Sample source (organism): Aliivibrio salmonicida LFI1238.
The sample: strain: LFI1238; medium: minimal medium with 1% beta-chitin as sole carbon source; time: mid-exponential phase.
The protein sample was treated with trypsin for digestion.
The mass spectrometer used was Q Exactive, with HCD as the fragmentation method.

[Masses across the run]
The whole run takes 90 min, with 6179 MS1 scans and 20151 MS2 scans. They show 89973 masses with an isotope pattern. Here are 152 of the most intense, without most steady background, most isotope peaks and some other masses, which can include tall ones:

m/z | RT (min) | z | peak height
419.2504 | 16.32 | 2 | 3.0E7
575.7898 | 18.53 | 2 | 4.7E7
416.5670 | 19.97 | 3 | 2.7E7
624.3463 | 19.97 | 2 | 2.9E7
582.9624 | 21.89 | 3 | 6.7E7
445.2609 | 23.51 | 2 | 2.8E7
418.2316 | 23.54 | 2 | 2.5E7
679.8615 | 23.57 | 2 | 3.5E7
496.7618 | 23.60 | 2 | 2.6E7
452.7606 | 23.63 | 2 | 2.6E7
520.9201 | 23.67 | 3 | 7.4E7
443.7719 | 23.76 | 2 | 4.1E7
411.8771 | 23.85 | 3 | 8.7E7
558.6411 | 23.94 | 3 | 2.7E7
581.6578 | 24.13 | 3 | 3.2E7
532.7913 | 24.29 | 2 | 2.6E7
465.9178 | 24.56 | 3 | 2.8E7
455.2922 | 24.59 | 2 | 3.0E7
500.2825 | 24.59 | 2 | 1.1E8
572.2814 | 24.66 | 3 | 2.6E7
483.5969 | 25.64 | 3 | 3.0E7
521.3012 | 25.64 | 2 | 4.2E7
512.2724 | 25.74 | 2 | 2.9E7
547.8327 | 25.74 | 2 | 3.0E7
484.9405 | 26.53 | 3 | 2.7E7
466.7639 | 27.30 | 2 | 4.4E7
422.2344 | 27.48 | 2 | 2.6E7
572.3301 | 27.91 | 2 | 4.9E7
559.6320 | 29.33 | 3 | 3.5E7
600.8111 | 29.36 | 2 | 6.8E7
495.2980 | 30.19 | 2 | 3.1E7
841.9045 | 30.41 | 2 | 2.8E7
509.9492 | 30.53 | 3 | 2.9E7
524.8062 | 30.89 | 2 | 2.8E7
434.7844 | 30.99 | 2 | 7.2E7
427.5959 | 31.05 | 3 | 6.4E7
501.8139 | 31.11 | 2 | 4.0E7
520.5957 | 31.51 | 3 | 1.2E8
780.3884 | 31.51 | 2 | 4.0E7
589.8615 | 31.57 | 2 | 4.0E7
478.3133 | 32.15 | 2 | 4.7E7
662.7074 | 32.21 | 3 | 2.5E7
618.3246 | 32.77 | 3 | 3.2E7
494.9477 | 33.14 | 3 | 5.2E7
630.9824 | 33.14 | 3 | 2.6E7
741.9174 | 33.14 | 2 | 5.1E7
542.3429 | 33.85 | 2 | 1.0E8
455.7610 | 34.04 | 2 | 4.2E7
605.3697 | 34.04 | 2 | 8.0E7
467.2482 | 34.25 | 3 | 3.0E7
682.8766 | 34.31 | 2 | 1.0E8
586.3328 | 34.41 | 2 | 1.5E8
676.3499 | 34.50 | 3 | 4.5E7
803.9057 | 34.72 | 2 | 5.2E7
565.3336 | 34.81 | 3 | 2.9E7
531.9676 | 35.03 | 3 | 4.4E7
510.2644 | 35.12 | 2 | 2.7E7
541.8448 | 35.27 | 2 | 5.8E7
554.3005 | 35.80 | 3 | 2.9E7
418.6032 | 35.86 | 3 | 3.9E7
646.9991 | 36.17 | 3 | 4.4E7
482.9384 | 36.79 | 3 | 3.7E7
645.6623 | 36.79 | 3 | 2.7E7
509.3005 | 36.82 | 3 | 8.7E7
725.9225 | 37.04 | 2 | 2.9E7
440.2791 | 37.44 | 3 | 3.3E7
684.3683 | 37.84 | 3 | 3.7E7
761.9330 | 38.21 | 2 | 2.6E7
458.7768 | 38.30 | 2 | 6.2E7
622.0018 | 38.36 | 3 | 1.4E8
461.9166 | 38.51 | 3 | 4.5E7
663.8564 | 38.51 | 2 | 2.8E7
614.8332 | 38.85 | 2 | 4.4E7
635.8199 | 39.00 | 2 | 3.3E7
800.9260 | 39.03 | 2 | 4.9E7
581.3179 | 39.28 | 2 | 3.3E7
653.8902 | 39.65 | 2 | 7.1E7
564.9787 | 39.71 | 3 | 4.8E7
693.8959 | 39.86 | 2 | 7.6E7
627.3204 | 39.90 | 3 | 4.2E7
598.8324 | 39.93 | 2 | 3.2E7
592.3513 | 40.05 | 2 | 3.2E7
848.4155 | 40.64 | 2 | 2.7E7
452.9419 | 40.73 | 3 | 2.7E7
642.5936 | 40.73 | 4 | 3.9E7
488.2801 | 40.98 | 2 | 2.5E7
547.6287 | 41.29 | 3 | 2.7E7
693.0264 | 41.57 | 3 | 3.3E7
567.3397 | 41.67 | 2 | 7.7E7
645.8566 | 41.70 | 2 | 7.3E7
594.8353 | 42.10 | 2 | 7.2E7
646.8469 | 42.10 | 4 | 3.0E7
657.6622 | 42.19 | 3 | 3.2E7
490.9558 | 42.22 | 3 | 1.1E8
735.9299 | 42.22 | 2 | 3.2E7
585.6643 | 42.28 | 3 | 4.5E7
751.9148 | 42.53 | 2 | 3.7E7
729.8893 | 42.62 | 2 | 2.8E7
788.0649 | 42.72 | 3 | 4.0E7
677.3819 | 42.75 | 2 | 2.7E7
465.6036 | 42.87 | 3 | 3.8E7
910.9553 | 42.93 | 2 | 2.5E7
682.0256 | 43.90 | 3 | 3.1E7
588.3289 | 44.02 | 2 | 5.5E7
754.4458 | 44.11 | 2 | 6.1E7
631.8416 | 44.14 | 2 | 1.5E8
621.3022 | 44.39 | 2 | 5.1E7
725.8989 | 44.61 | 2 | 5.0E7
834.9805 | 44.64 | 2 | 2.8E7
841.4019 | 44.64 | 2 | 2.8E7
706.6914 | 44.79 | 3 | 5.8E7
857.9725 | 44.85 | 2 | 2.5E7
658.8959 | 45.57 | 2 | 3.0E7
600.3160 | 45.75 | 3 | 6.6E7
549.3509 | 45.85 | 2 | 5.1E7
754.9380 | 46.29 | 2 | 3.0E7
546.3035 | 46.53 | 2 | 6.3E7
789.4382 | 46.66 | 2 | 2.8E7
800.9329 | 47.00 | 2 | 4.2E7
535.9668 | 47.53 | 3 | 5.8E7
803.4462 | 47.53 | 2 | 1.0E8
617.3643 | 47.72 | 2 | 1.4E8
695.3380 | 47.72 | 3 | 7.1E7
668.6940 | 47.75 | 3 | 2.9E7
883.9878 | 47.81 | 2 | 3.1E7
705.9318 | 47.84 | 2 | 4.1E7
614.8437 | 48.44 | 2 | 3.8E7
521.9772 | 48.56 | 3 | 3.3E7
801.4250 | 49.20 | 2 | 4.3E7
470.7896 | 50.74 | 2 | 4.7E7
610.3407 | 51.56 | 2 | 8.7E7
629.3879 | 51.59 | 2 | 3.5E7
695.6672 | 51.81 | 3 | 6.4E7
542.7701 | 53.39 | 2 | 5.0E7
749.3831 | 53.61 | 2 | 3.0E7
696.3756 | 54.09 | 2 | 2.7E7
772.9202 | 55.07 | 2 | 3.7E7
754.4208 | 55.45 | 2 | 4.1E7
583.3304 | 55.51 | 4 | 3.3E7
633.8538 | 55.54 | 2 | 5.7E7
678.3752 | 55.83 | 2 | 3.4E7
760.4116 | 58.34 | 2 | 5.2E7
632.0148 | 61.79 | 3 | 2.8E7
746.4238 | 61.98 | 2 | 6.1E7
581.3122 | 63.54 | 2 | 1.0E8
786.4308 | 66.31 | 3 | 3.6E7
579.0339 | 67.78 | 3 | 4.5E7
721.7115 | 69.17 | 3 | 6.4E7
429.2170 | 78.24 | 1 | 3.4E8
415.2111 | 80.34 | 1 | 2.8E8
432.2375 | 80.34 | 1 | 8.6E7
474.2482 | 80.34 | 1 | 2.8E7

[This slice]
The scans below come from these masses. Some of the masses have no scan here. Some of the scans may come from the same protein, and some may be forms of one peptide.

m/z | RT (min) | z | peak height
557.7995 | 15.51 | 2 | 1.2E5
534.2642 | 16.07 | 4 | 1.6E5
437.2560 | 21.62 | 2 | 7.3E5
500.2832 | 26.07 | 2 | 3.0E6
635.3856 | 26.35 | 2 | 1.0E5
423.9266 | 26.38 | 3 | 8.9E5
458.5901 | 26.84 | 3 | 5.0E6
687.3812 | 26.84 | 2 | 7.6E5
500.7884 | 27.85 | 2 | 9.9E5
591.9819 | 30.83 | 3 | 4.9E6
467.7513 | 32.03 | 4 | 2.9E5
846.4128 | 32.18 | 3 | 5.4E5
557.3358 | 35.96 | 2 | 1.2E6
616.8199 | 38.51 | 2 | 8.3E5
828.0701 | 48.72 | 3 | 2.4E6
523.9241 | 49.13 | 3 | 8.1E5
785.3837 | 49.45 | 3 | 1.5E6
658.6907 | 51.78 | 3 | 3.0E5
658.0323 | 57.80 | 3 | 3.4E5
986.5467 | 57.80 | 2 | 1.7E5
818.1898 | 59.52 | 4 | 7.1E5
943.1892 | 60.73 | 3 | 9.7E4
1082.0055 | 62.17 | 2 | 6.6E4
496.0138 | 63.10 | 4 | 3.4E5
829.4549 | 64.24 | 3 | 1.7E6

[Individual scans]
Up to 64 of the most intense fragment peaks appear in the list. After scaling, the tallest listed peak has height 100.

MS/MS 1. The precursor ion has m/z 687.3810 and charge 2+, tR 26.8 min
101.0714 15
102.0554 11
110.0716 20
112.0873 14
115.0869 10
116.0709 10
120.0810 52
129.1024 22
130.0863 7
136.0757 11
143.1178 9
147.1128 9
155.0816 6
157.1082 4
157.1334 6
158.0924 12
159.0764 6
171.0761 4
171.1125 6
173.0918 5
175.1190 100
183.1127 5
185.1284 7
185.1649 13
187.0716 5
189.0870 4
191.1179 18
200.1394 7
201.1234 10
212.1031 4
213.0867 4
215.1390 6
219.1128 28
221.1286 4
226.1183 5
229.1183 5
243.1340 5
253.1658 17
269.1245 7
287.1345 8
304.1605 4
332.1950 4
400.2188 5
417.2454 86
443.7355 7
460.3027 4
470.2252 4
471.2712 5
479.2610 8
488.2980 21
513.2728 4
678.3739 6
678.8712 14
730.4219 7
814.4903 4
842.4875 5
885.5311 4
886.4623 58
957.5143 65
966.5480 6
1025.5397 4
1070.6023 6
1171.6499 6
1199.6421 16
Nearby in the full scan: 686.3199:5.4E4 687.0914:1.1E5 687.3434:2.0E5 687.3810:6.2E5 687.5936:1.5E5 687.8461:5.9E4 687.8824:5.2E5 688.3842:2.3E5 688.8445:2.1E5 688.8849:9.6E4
What each peak is: imm. E 102.0554 | imm. R-NH3 112.0873 | imm. F 120.0810 | internal AV-CO 143.1178 | y1-H2O 157.1082 | internal AL-CO 157.1334 | y1-NH3 158.0924 | internal SA 159.0764 | internal AV 171.1125 | y1 175.1190 | internal AL 185.1284 | a2 191.1179 | internal DL-CO 201.1234 | internal LE-CO 215.1390 | b2 219.1128 | internal DL 229.1183 | internal LE 243.1340 | y2-NH3 287.1345 | y2 304.1605 | b3 332.1950 | y3-NH3 400.2188 | y3 417.2454 | y8++ 443.7355 | a4 460.3027 | internal PSAVD 470.2252 | b4-NH3 471.2712 | b9++ 479.2610 | b4 488.2980 | y9-NH3++ 513.2728 | p-H2O++ 678.3739 | p-NH3++ 678.8712 | a8 814.4903 | b8 842.4875 | y8 886.4623 | b9 957.5143 | y9-NH3 1025.5397 | b10 1070.6023 | a11 1171.6499 | b11 1199.6421
First choice: FALRPSAVDLER
Probability correct: 99%
Source protein: Exported protein (VSAL_II0489, B6ERB2)

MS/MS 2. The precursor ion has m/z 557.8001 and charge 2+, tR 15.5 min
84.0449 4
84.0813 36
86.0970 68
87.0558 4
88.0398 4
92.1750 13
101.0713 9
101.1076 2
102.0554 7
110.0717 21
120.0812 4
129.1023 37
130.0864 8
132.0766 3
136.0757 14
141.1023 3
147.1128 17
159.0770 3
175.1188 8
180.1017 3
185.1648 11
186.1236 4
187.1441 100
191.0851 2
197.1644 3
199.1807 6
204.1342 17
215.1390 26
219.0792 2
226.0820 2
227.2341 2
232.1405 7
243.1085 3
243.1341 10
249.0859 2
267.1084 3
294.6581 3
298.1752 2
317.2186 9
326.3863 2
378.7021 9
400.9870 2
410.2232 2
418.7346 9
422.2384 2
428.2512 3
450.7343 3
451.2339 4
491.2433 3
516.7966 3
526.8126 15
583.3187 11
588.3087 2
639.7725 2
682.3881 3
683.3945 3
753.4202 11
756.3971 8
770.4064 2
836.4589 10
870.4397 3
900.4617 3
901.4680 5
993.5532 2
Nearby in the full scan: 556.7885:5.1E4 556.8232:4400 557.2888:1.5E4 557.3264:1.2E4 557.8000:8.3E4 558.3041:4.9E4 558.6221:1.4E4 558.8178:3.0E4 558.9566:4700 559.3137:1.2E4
What each peak is: imm. E-H2O 84.0449 | imm. K-NH3 84.0813 | imm. L/I 86.0970 | imm. K 101.1076 | imm. E 102.0554 | imm. H 110.0717 | y1-H2O 129.1023 | y1-NH3 130.0864 | y1 147.1128 | y2-H2O 186.1236 | a2 187.1441 | internal M(ox)A-CO 191.0851 | y2 204.1342 | b2 215.1390 | internal M(ox)A 219.0792 | internal EL 243.1341 | internal HE 267.1084 | b3-CH4SO 298.1752 | y3 317.2186 | y8-CH4SO++ 418.7346 | y4-H2O 428.2512 | y8++ 450.7343 | y5 583.3187 | y6 682.3881 | y7 753.4202 | y8-CH4SO 836.4589 | y8 900.4617
First choice: TLM(ox)AVHELGK
Probability correct: 99%
Source protein: Pseudouridine synthase (rluD, B6EGD4)

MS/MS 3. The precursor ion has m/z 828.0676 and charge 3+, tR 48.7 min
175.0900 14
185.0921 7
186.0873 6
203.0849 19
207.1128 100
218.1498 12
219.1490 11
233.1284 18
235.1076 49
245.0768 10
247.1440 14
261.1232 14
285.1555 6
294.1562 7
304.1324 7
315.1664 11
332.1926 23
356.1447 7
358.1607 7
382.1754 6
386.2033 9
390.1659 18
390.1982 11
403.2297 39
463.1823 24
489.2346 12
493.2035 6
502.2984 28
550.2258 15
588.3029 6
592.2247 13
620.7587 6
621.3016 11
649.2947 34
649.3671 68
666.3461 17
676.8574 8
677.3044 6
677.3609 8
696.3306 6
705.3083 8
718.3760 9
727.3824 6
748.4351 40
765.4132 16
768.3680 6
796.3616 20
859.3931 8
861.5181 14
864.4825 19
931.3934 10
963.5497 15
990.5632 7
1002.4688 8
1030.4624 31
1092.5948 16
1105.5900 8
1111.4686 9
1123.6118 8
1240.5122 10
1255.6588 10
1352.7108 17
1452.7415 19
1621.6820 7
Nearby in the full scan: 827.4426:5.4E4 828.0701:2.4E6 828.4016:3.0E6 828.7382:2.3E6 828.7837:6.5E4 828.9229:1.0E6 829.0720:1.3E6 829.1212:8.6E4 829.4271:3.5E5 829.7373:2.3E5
What each peak is: internal PS 185.0921 | internal AN 186.0873 | a2 207.1128 | y2 218.1498 | internal VF-CO 219.1490 | b2 235.1076 | internal DE 245.0768 | internal VF 247.1440 | internal VAN 285.1555 | internal HGV 294.1562 | y3-NH3 315.1664 | y3 332.1926 | internal PEE 356.1447 | internal DEL 358.1607 | b3 382.1754 | y4-NH3 386.2033 | y4 403.2297 | internal PSYD 463.1823 | internal PEEH 493.2035 | y5 502.2984 | internal PEEHG 550.2258 | internal PSYDE 592.2247 | internal PEEHGV 649.2947 | y6 649.3671 | internal PSYDEL 705.3083 | y7 748.4351 | y8 861.5181 | b8 931.3934 | y9 990.5632 | a9 1002.4688 | b9 1030.4624 | y10 1105.5900 | y13 1452.7415 | b14 1621.6820
First choice: SFFPEEHGVPSYDELVFVANAK
Probability correct: 99%
Source protein: Exported protein (VSAL_II0489, B6ERB2)
Looks chimeric with: AMTPYEVVVYLNEK (2+, m/z 828.42): b2 203.0849 | b3 304.1324 | y3 390.1982 | y5 666.3461 | y6 765.4132 | y7 864.4825 | y8 963.5497 | y9 1092.5948 | y10 1255.6588 | y11 1352.7108

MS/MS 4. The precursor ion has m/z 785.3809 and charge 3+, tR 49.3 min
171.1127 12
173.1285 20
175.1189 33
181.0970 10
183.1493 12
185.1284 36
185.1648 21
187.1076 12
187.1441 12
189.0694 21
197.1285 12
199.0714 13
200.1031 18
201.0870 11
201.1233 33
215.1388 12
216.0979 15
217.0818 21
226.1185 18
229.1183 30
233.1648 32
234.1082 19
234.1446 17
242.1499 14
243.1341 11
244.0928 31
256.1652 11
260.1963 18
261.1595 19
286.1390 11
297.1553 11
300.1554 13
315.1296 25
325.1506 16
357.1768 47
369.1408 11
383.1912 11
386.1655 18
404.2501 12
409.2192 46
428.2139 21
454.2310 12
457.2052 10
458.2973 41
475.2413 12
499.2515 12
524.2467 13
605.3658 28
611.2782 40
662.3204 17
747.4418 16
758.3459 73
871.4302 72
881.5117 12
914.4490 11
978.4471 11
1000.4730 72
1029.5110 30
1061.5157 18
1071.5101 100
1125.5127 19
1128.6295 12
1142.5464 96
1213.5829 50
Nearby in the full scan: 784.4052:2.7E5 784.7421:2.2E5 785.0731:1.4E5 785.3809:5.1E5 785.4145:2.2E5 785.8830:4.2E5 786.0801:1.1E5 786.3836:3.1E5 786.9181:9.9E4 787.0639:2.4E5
What each peak is: internal LG 171.1127 | y1 175.1189 | internal QA 200.1031 | internal AE 201.0870 | internal LD-CO 201.1233 | internal EL-CO 215.1388 | internal SQ 216.0979 | internal LD 229.1183 | internal LF-CO 233.1648 | internal QL 242.1499 | internal EL 243.1341 | internal DQ 244.0928 | internal LF 261.1595 | internal DQA 315.1296 | internal LDQ 357.1768 | internal DQAA 386.1655 | y3 409.2192 | internal LDQA 428.2139 | y4 524.2467 | y5 611.2782 | y12-H2O++ 662.3204 | y6 758.3459 | y7 871.4302 | y8 1000.4730 | y9 1071.5101 | y10-NH3 1125.5127 | y10 1142.5464 | y11 1213.5829
First choice: DSQLGQRLDQAAAELFSDFSR
Probability correct: 90%
Source protein: Pseudouridine synthase (rluD, B6EGD4)
Looks chimeric with: AIASGASEC(cam)YVADLKEEM(ox)VSEYIFPTLK (4+, m/z 785.13): b2 185.1284 | b3 256.1652 | y2 260.1963 | y4 458.2973 | y5 605.3658 | y7 881.5117

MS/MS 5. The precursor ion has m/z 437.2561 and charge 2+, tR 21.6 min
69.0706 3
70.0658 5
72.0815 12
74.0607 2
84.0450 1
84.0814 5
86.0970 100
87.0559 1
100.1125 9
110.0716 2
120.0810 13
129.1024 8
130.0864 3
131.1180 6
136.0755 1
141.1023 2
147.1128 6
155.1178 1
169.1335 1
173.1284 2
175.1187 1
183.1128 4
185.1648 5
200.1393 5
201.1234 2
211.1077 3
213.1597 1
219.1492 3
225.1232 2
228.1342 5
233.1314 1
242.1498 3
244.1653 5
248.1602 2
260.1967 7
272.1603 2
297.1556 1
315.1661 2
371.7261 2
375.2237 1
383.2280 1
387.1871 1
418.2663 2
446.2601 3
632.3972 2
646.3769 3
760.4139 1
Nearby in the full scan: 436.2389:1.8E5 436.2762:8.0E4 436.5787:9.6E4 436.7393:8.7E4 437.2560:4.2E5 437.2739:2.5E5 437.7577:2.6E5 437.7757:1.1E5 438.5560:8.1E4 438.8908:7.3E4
What each peak is: imm. K-NH3 84.0814 | imm. L/I 86.0970 | imm. N 87.0559 | y1-H2O 129.1024 | y1-NH3 130.0864 | y1 147.1128 | internal SL-CO 173.1284 | internal SL-H2O 183.1128 | a2 200.1393 | internal SL 201.1234 | b2-NH3 211.1077 | b2 228.1342 | y2 260.1967 | internal SLA 272.1603 | b3-H2O 297.1556 | b3 315.1661 | y3 375.2237 | internal SLAD 387.1871 | y4 446.2601 | y6 646.3769 | y7 760.4139
First choice: INSLADLK
Probability correct: 99%
Source protein: Exported protein (VSAL_II0489, B6ERB2)

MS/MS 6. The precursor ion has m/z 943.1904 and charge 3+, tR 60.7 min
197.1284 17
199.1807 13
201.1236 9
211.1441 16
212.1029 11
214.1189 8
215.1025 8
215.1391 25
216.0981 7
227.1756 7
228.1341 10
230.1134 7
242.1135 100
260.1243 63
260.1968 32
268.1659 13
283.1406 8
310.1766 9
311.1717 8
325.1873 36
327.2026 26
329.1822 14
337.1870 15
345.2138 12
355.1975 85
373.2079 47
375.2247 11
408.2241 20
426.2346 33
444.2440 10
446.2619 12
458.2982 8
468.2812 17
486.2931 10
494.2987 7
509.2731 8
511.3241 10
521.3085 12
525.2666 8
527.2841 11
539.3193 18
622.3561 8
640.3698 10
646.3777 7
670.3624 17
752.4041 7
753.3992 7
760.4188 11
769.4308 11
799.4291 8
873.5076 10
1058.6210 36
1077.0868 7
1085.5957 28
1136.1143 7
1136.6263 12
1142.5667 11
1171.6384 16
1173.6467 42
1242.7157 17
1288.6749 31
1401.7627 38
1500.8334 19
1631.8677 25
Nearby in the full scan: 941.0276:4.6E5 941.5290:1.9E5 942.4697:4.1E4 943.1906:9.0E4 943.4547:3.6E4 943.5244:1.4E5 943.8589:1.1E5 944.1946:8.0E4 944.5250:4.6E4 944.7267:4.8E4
Relative to scan 5, this peptide measures about 1954.05 Da heavier. The peaks in common include scan 5's y2, y3, y4, y6 and y7.
What each peak is: internal TL-H2O 197.1284 | internal LI-CO 199.1807 | internal SL 201.1236 | internal PL 211.1441 | internal TL 215.1391 | internal NT 216.0981 | internal LI 227.1756 | internal LN 228.1341 | b3-H2O 242.1135 | b3 260.1243 | y2 260.1968 | internal LNT-H2O 311.1717 | internal PLN 325.1873 | internal LNT 329.1822 | a4 345.2138 | b4-H2O 355.1975 | b4 373.2079 | y3 375.2247 | internal TPLN 426.2346 | y4 446.2619 | a5 458.2982 | b5-H2O 468.2812 | b5 486.2931 | b6-H2O 539.3193 | b7-H2O 640.3698 | y6 646.3777 | internal PLNTLM 670.3624 | y7 760.4188 | y8 873.5076 | y10 1058.6210 | y20-NH3++ 1077.0868 | y20++ 1085.5957 | y21++ 1136.1143 | y22++ 1171.6384 | y11 1173.6467 | y12 1288.6749 | y13 1401.7627 | y14 1500.8334 | y15 1631.8677
First choice: SATLIATPLNTLMVLDN(deam)GKINSLADLK
Probability correct: 99%
Source protein: Exported protein (VSAL_II0489, B6ERB2)

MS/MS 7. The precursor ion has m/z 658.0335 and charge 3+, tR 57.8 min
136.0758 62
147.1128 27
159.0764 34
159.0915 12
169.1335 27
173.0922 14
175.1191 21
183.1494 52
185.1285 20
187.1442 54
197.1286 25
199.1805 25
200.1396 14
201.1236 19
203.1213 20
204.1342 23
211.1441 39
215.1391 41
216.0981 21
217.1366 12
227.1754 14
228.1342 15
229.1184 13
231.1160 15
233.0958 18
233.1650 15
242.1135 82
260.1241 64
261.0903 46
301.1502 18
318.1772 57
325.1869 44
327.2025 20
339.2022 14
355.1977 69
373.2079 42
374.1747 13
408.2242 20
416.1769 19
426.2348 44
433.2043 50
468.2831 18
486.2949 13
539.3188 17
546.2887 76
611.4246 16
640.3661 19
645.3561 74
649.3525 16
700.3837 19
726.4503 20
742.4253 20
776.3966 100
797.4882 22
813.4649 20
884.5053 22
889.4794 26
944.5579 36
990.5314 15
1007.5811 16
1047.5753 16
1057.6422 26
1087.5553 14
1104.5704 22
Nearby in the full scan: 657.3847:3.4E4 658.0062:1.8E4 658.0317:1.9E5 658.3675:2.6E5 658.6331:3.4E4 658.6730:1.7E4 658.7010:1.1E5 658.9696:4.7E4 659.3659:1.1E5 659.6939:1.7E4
Compared with scan 6, the neutral mass is about 855.47 Da lighter. Recurring here: scan 6's b3, b4 and b5. Moved by the same mass: that scan's y11 to 318.1772 (y3 here), y12 to 433.2043 (y4 here), y13 to 546.2887 (y5 here), y14 to 645.3561 (y6 here), y15 to 776.3966 (y7 here).
What each peak is: y1 147.1128 | b2 159.0764 | internal AT 173.0922 | internal PL-CO 183.1494 | internal IA 185.1285 | internal TL-CO 187.1442 | internal TL-H2O 197.1286 | internal LI-CO 199.1805 | internal LN-CO 200.1396 | internal LD-CO 201.1236 | internal MV-CO 203.1213 | y2 204.1342 | internal PL 211.1441 | internal TL 215.1391 | internal NT 216.0981 | internal LI 227.1754 | internal LN 228.1342 | internal LD 229.1184 | internal MV 231.1160 | b3-H2O 242.1135 | b3 260.1241 | y3-NH3 301.1502 | y3 318.1772 | internal PLN 325.1869 | b4-H2O 355.1977 | b4 373.2079 | y4-NH3 416.1769 | internal TPLN 426.2348 | y4 433.2043 | b5-H2O 468.2831 | b5 486.2949 | b6-H2O 539.3188 | y5 546.2887 | b7-H2O 640.3661 | y6 645.3561 | y7 776.3966 | y8 889.4794 | y9 990.5314 | y10-NH3 1087.5553 | y10 1104.5704
First choice: SATLIATPLNTLMVLDNGK
Probability correct: 99%
Source protein: Exported protein (VSAL_II0489, B6ERB2)

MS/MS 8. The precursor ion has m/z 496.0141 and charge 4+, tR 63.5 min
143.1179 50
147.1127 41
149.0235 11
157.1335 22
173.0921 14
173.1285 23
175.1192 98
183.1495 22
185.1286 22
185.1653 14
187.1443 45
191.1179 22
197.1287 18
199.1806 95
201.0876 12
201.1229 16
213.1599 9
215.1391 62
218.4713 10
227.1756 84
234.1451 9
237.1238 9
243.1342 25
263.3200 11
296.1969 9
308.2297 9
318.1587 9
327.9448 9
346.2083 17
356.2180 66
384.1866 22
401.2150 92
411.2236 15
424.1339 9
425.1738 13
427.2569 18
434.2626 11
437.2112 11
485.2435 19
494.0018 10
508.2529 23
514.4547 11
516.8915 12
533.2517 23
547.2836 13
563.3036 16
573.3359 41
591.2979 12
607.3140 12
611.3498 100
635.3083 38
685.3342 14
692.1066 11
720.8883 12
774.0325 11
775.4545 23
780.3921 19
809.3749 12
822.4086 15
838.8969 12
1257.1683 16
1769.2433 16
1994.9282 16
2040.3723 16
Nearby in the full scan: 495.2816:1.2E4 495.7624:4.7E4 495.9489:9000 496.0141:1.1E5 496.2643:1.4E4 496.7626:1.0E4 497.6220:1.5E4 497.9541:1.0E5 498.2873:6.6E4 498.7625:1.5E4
What each peak is: none
First choice: no peptide assigned

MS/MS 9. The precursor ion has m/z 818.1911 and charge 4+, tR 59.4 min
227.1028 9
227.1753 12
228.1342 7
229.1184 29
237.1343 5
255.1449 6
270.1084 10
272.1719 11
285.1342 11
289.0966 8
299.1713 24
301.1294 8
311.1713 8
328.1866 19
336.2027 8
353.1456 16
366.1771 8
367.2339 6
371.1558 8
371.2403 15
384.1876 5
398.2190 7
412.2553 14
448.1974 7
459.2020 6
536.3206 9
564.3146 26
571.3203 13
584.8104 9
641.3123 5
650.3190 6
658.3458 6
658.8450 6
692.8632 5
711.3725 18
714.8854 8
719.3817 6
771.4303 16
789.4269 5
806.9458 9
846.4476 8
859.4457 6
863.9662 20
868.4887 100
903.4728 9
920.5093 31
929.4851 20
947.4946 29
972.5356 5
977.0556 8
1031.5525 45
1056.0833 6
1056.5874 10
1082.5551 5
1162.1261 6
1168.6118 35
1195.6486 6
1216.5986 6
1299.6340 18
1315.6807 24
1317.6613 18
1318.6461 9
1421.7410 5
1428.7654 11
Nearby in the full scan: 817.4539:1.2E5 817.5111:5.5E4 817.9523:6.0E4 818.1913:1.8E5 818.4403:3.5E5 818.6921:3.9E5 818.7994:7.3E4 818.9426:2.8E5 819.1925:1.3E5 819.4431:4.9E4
What each peak is: internal IL 227.1753 | internal LN 228.1342 | b2 229.1184 | internal VH 237.1343 | y2-NH3 255.1449 | internal PDG 270.1084 | y2 272.1719 | internal FH 285.1342 | internal LNA 299.1713 | internal HY 301.1294 | b3 328.1866 | internal VVH 336.2027 | internal GTPD 371.1558 | y3 371.2403 | internal PGAGT 384.1876 | internal LFH 398.2190 | internal ILNA 412.2553 | internal FHY 448.1974 | a5 536.3206 | b5 564.3146 | y5 571.3203 | y10++ 584.8104 | b14-H2O++ 650.3190 | y11++ 658.3458 | y11++ M+1 658.8450 | y12++ 714.8854 | y7 771.4303 | b8 789.4269 | y14++ 806.9458 | b9 846.4476 | y15++ 863.9662 | y8 868.4887 | y16++ 920.5093 | b10-H2O 929.4851 | b10 947.4946 | y17++ 977.0556 | y9 1031.5525 | y19++ 1056.0833 | y19++ M+1 1056.5874 | y21++ 1162.1261 | y10 1168.6118 | b13 1216.5986 | b14-H2O 1299.6340 | y11 1315.6807 | y12 1428.7654
First choice: DLVVHPGAGTPDGTILNALLFHYPSIAEVPR
Probability correct: 99%
Source protein: Pseudouridine synthase (rluD, B6EGD4)

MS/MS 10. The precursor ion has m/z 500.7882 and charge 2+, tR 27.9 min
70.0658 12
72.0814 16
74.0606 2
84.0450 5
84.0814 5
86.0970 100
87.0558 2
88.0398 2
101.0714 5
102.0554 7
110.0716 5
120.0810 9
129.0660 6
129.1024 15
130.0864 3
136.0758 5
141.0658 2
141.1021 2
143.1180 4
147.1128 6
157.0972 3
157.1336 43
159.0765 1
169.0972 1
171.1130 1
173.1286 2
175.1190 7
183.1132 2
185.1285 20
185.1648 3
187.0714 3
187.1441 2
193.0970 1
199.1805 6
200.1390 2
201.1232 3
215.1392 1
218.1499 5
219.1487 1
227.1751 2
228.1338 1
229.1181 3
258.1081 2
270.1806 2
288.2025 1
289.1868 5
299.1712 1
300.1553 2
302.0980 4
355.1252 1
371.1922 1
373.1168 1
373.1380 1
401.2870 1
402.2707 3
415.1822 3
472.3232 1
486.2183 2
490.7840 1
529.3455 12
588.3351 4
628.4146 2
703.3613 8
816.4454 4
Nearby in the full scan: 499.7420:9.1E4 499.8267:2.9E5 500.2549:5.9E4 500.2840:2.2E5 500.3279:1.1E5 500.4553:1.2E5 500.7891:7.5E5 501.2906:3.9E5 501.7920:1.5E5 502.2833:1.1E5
What each peak is: imm. K-NH3 84.0814 | imm. L/I 86.0970 | imm. D 88.0398 | y1-H2O 129.1024 | y1-NH3 130.0864 | y1 147.1128 | a2 157.1336 | internal DA-CO 159.0765 | b2 185.1285 | internal DA 187.0714 | internal LI-CO 199.1805 | y2-H2O 200.1390 | y2-NH3 201.1232 | y2 218.1499 | internal LI 227.1751 | internal ID 229.1181 | y3 289.1868 | internal IDA 300.1553 | internal DAD 302.0980 | internal ADLA 371.1922 | y4 402.2707 | internal IDAD 415.1822 | y6 588.3351 | y7 703.3613 | y8 816.4454
First choice: ALIDADLAAK
Probability correct: 99%
Source protein: Regulator of ribonuclease activity A (rraA, B6EPM3)

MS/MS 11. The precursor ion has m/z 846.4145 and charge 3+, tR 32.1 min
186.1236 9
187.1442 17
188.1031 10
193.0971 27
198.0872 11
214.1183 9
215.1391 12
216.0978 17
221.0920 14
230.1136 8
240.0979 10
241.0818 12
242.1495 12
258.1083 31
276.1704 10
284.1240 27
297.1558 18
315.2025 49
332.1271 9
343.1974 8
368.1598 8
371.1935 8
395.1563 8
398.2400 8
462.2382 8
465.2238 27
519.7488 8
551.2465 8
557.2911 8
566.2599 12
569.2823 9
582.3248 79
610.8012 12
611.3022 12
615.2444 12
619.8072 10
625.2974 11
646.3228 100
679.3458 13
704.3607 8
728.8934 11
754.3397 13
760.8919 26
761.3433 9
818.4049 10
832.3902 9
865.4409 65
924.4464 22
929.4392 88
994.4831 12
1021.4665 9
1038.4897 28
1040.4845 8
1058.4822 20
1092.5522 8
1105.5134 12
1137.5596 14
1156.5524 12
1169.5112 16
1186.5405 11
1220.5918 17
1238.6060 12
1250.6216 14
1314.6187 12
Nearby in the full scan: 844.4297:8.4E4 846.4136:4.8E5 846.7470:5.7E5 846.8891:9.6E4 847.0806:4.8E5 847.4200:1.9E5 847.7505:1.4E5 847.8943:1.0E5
What each peak is: internal NV-CO 186.1236 | internal TI-CO 187.1442 | a2 193.0971 | internal NV 214.1183 | internal TI 215.1391 | b2 221.0920 | internal QE-CO 230.1136 | internal QE-H2O 240.0979 | internal IQ 242.1495 | internal QE 258.1083 | internal FK 276.1704 | internal PAD 284.1240 | y3 315.2025 | internal PSM(ox) 332.1271 | internal TIQ 343.1974 | b3 368.1598 | internal IQE 371.1935 | y4-CH4SO 398.2400 | y4 462.2382 | y9++ 465.2238 | b9++ 519.7488 | b10++ 569.2823 | y6-CH4SO 582.3248 | b11-H2O++ 610.8012 | b11-H2O++ M+1 611.3022 | internal PADPSM(ox) 615.2444 | b11++ 619.8072 | b5 625.2974 | y6 646.3228 | b6 754.3397 | y7 761.3433 | y8 832.3902 | y9-CH4SO 865.4409 | b8 924.4464 | y9 929.4392 | y10-CH4SO 994.4831 | b9-NH3 1021.4665 | b9 1038.4897 | y10 1058.4822 | b10 1137.5596 | y11-NH3 1169.5112 | y11 1186.5405 | b11-H2O 1220.5918 | b11 1238.6060
First choice: GYFKEEGLNVTIQEPADPSM(ox)PAK
Probability correct: 99%
Source protein: Exported protein (VSAL_II0489, B6ERB2)

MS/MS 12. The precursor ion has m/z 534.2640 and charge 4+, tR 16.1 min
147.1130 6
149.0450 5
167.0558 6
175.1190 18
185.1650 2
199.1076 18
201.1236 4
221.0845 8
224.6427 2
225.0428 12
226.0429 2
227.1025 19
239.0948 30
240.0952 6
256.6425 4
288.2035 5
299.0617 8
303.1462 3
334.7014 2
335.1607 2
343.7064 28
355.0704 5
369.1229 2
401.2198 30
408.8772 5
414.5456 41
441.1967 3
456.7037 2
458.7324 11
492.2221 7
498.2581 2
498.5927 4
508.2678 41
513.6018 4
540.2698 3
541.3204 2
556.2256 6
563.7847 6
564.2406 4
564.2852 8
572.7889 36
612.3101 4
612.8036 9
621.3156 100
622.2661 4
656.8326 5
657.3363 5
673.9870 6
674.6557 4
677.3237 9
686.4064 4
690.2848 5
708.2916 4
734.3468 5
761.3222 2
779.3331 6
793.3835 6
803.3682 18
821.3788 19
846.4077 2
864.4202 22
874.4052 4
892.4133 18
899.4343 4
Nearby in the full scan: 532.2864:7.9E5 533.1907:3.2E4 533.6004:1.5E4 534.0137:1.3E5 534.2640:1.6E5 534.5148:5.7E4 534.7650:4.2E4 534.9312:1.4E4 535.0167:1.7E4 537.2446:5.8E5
What each peak is: none
First choice: unassigned

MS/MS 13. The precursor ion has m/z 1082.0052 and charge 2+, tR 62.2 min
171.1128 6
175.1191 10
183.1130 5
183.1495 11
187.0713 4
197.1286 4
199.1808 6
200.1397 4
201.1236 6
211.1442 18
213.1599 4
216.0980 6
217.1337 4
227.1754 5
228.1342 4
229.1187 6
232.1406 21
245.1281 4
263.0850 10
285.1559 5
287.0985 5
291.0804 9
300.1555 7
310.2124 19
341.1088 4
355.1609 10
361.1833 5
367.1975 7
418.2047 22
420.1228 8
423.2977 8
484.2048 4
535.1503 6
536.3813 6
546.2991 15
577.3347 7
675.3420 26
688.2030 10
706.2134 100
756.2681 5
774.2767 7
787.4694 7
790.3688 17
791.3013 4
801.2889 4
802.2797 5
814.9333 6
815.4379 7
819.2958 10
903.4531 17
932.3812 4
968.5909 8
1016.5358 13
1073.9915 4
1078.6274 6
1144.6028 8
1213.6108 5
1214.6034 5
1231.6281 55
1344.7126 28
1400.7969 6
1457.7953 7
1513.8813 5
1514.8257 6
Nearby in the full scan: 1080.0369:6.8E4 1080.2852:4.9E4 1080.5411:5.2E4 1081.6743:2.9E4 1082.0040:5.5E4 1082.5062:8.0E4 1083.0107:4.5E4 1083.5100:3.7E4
What each peak is: internal GL 171.1128 | y1 175.1191 | internal IS-H2O 183.1130 | internal GE 187.0713 | internal LI-CO 199.1808 | internal IS 201.1236 | internal SQ 216.0980 | internal LI 227.1754 | internal LD 229.1187 | y2 232.1406 | a2 263.0850 | internal NGL 285.1559 | internal DNG 287.0985 | b2 291.0804 | y3 361.1833 | y4 418.2047 | b3 420.1228 | b4 535.1503 | y5 546.2991 | y6 675.3420 | b6-H2O 688.2030 | b6 706.2134 | y7 790.3688 | a7 791.3013 | b7-H2O 801.2889 | y15++ 814.9333 | y15++ M+1 815.4379 | b7 819.2958 | y8 903.4531 | b8 932.3812 | y9 1016.5358 | y10 1144.6028 | y11-H2O 1213.6108 | y11-NH3 1214.6034 | y11 1231.6281 | y12 1344.7126 | y13 1457.7953 | y14 1514.8257
First choice: C(pyrocam)FEDNGLISQLLDEKGEGR
Probability correct: 75%
Source protein: Regulator of ribonuclease activity A (rraA, B6EPM3), if the peptide is right

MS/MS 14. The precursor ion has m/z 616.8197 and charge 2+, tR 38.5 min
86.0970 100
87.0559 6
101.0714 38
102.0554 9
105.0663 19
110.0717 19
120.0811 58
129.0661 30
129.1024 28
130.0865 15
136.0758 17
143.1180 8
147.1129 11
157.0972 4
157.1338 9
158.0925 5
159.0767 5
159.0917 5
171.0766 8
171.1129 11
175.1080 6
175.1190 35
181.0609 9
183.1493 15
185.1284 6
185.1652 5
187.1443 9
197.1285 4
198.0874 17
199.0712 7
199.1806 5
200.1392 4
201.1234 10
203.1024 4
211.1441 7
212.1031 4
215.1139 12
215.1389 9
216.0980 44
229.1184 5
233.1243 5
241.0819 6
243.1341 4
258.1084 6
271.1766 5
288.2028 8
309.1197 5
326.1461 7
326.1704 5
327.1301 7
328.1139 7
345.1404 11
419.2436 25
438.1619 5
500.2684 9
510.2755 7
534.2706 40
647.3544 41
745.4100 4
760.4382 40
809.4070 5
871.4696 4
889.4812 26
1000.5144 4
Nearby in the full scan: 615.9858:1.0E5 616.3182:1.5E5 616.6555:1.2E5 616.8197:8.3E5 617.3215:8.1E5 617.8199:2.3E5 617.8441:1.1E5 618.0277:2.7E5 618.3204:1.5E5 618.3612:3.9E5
What each peak is: imm. L/I 86.0970 | a2 101.0714 | imm. E 102.0554 | b2 129.0661 | y1-NH3 158.0925 | internal AS 159.0767 | y1 175.1190 | b3-H2O 198.0874 | internal ID-CO 201.1234 | internal EL-CO 215.1389 | b3 216.0980 | internal ID 229.1184 | internal EL 243.1341 | internal QE 258.1084 | y2-NH3 271.1766 | y2 288.2028 | b4-H2O 326.1461 | b4-NH3 327.1301 | internal SQE 345.1404 | y3 419.2436 | y8-H2O++ 500.2684 | y4 534.2706 | y5 647.3544 | y6 760.4382 | y7-H2O 871.4696 | y7 889.4812 | y8-NH3 1000.5144
First choice: GASQELIDMIR
Probability correct: 99%
Source protein: Pseudouridine synthase (rluD, B6EGD4)

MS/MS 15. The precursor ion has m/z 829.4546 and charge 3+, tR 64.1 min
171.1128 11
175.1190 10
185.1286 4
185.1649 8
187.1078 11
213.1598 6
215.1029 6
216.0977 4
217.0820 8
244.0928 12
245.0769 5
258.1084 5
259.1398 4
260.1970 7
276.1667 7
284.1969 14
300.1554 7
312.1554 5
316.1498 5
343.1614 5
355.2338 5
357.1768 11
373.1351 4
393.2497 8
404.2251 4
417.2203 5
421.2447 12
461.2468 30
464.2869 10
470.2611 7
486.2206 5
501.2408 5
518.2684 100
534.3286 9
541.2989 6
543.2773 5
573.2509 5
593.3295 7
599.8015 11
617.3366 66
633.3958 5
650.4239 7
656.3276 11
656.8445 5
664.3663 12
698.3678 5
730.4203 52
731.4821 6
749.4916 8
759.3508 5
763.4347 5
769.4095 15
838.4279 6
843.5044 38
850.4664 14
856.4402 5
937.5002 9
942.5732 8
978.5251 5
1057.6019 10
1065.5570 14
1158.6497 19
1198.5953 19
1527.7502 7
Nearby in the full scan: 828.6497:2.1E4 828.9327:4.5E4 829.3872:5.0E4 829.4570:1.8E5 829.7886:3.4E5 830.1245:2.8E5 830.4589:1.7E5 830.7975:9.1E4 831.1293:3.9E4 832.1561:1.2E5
What each peak is: none
First choice: no peptide assigned

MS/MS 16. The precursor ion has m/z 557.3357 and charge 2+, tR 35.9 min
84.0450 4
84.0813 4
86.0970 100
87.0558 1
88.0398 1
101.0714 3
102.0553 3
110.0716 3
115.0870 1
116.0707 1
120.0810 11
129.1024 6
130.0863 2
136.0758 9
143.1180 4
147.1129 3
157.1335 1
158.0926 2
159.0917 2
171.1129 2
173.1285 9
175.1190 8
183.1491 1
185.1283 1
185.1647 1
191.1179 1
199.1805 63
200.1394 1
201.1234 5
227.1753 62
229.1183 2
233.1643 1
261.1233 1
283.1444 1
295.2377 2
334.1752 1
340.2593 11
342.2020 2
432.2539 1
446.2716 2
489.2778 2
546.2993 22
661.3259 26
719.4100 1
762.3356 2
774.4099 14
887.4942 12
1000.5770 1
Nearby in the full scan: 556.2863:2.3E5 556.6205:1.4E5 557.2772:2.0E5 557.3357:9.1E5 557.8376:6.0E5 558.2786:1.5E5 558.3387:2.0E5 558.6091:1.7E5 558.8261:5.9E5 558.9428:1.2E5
What each peak is: imm. L/I 86.0970 | imm. D 88.0398 | y1-NH3 158.0926 | internal SL-CO 173.1285 | y1 175.1190 | a2 199.1805 | internal SL 201.1234 | b2 227.1753 | internal ID 229.1183 | b3 340.2593 | internal LID 342.2020 | y4 432.2539 | y5 489.2778 | y6 546.2993 | y7 661.3259 | y8 774.4099 | y9 887.4942 | y10 1000.5770
First choice: ILLIDGGGSLR
Probability correct: 99%
Source protein: Regulator of ribonuclease activity A (rraA, B6EPM3)

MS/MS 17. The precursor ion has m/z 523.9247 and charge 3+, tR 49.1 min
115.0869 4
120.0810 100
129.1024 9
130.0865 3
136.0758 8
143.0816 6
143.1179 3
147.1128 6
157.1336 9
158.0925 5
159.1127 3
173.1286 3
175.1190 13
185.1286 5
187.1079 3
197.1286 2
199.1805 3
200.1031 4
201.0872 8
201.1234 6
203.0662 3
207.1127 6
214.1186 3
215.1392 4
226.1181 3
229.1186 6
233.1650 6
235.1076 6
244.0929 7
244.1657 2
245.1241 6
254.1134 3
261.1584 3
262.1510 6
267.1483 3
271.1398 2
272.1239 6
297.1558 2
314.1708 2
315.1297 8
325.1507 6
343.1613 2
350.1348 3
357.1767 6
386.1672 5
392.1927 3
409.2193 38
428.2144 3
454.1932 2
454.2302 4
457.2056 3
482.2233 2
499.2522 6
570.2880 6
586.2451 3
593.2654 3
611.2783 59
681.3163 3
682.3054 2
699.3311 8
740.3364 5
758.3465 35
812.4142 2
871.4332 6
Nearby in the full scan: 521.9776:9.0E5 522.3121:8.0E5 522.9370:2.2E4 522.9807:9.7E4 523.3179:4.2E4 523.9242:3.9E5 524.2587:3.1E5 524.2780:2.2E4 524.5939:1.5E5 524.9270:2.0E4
Compared with scan 4, the neutral mass is about 784.37 Da lighter. Recurring here: scan 4's y1, y3, y5, y6 and y7.
What each peak is: internal AA-CO 115.0869 | imm. F 120.0810 | internal AA 143.0816 | y1-NH3 158.0925 | y1 175.1190 | internal QA 200.1031 | internal AE 201.0872 | a2 201.1234 | internal SD 203.0662 | internal FS-CO 207.1127 | internal AAA 214.1186 | b2 229.1186 | internal LF-CO 233.1650 | internal FS 235.1076 | internal DQ 244.0929 | y2-NH3 245.1241 | y4-NH3++ 254.1134 | internal LF 261.1584 | y2 262.1510 | internal QAA 271.1398 | internal AAE 272.1239 | internal AEL 314.1708 | internal DQA 315.1297 | internal AAAE 343.1613 | internal FSD 350.1348 | b3 357.1767 | internal DQAA 386.1672 | y3-NH3 392.1927 | y3 409.2193 | b4 428.2144 | b5-NH3 482.2233 | b5 499.2522 | b6 570.2880 | y5-H2O 593.2654 | y5 611.2783 | b7-H2O 681.3163 | b7-NH3 682.3054 | b7 699.3311 | y6-H2O 740.3364 | y6 758.3465 | b8 812.4142 | y7 871.4332
First choice: LDQAAAELFSDFSR
Probability correct: 99%
Source protein: Pseudouridine synthase (rluD, B6EGD4)

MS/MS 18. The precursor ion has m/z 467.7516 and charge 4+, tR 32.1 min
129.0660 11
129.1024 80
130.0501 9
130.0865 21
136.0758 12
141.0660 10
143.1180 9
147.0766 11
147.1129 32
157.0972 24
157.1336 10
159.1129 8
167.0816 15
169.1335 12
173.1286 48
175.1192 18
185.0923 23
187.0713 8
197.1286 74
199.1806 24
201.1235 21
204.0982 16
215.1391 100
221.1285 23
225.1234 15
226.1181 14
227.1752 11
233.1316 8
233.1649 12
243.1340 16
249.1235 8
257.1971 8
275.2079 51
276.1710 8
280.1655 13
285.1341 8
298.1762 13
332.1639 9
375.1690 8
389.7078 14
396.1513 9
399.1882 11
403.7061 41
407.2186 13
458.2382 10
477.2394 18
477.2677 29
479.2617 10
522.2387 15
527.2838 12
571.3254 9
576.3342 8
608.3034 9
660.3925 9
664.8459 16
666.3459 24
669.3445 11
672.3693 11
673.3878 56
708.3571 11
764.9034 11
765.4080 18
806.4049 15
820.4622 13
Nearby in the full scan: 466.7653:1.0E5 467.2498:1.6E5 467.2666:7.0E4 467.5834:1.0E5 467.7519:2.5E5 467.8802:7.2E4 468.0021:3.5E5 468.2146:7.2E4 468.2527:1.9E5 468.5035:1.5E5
What each peak is: y1-H2O 129.1024 | y1-NH3 130.0865 | y1 147.1129 | a2 215.1391 | b2-H2O 225.1234 | b2 243.1340 | y2-H2O 257.1971 | y2 275.2079 | internal LPS-H2O 280.1655 | internal LPS 298.1762 | internal EEH 396.1513 | internal PVSD 399.1882 | y14++++ 407.2186 | y4 477.2677 | y8++ 479.2617 | internal PVSDK 527.2838 | y5 576.3342 | y10++ 608.3034 | y11++ 664.8459 | internal PSLIEE 669.3445 | y6 673.3878 | y13++ 764.9034 | y13++ M+1 765.4080 | y7 820.4622
First choice: ELPSLIEEHFPVSDKK
Probability correct: 99%
Source protein: S-formylglutathione hydrolase (yeiG, B6EH03)

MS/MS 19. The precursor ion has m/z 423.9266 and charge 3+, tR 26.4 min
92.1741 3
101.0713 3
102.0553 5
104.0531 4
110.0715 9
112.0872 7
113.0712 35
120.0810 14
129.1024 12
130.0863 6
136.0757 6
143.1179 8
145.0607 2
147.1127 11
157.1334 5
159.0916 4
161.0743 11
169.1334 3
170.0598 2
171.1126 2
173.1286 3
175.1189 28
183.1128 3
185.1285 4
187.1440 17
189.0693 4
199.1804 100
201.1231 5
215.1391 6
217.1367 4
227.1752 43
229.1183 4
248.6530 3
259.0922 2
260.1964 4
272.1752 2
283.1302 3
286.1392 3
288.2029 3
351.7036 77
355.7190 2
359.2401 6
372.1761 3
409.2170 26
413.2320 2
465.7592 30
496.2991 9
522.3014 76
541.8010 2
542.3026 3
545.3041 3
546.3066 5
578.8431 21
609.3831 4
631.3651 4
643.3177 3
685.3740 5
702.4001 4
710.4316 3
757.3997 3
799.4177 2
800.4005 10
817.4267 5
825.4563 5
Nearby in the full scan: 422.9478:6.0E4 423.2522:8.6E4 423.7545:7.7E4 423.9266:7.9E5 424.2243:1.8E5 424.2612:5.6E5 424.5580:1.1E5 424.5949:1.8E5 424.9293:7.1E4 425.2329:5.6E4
Against scan 16, this peptide measures about 156.10 Da heavier. Recurring here: scan 16's b2 and y1. Moved by the same mass: that scan's y6 to 702.4001 (y7 here), y7 to 817.4267 (y8 here).
What each peak is: imm. R-NH3 112.0872 | internal GS 145.0607 | internal SL-CO 173.1286 | y1 175.1189 | internal SL-H2O 183.1128 | a2 199.1804 | internal SL 201.1231 | b2 227.1752 | internal ID 229.1183 | internal IDG 286.1392 | y7++ 351.7036 | y8++ 409.2170 | y9++ 465.7592 | y10++ 522.3014 | y11++ 578.8431 | y7-NH3 685.3740 | y7 702.4001 | y8-H2O 799.4177 | y8-NH3 800.4005 | y8 817.4267
First choice: ILLIDGGGSLRR
Probability correct: 99%
Source protein: Regulator of ribonuclease activity A (rraA, B6EPM3)

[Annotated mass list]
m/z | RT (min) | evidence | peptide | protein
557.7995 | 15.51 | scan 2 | TLM(ox)AVHELGK | rluD
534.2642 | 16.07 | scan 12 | unlabelled | -
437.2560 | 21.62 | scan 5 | INSLADLK | Exported protein (B6ERB2)
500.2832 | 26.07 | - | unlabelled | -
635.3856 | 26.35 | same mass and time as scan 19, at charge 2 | ILLIDGGGSLRR | rraA
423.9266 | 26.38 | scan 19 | ILLIDGGGSLRR | rraA
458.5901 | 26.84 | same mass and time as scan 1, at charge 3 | FALRPSAVDLER | Exported protein (B6ERB2)
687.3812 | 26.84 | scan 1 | FALRPSAVDLER | Exported protein (B6ERB2)
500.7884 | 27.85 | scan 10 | ALIDADLAAK | rraA
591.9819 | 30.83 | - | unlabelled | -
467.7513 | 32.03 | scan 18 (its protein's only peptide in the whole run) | ELPSLIEEHFPVSDKK | yeiG (rests on one peptide)
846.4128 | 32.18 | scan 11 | GYFKEEGLNVTIQEPADPSM(ox)PAK | Exported protein (B6ERB2)
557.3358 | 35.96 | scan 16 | ILLIDGGGSLR | rraA
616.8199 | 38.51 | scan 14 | GASQELIDMIR | rluD
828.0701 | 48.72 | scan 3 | SFFPEEHGVPSYDELVFVANAK | Exported protein (B6ERB2)
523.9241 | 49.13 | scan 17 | LDQAAAELFSDFSR | rluD
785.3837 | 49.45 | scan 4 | DSQLGQRLDQAAAELFSDFSR | rluD
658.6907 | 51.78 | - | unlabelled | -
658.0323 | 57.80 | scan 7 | SATLIATPLNTLMVLDNGK | Exported protein (B6ERB2)
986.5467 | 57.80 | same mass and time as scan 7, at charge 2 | SATLIATPLNTLMVLDNGK | Exported protein (B6ERB2)
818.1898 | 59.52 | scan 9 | DLVVHPGAGTPDGTILNALLFHYPSIAEVPR | rluD
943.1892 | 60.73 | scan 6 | SATLIATPLNTLMVLDN(deam)GKINSLADLK | Exported protein (B6ERB2)
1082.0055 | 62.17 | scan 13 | C(pyrocam)FEDNGLISQLLDEKGEGR (uncertain) | rraA, if the peptide is right
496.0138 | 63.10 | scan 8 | unlabelled | -
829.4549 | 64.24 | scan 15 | unlabelled | -

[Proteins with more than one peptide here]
- Scans 1, 3, 5, 6, 7 and 11: 6 peptides of Exported protein (VSAL_II0489, B6ERB2). These scans cover residues 50-72, 102-128, 200-221 and 277-288 of its 315 residues.
- Scans 2, 4, 9, 14 and 17: 5 peptides of Pseudouridine synthase (rluD, B6EGD4). These scans cover residues 13-33, 101-131, 197-206 and 262-272 of its 324 residues.
- Scans 10, 16 and 19: 3 peptides of Regulator of ribonuclease activity A (rraA, B6EPM3). These scans cover residues 60-81 of its 165 residues. Scan 13 may belong here too.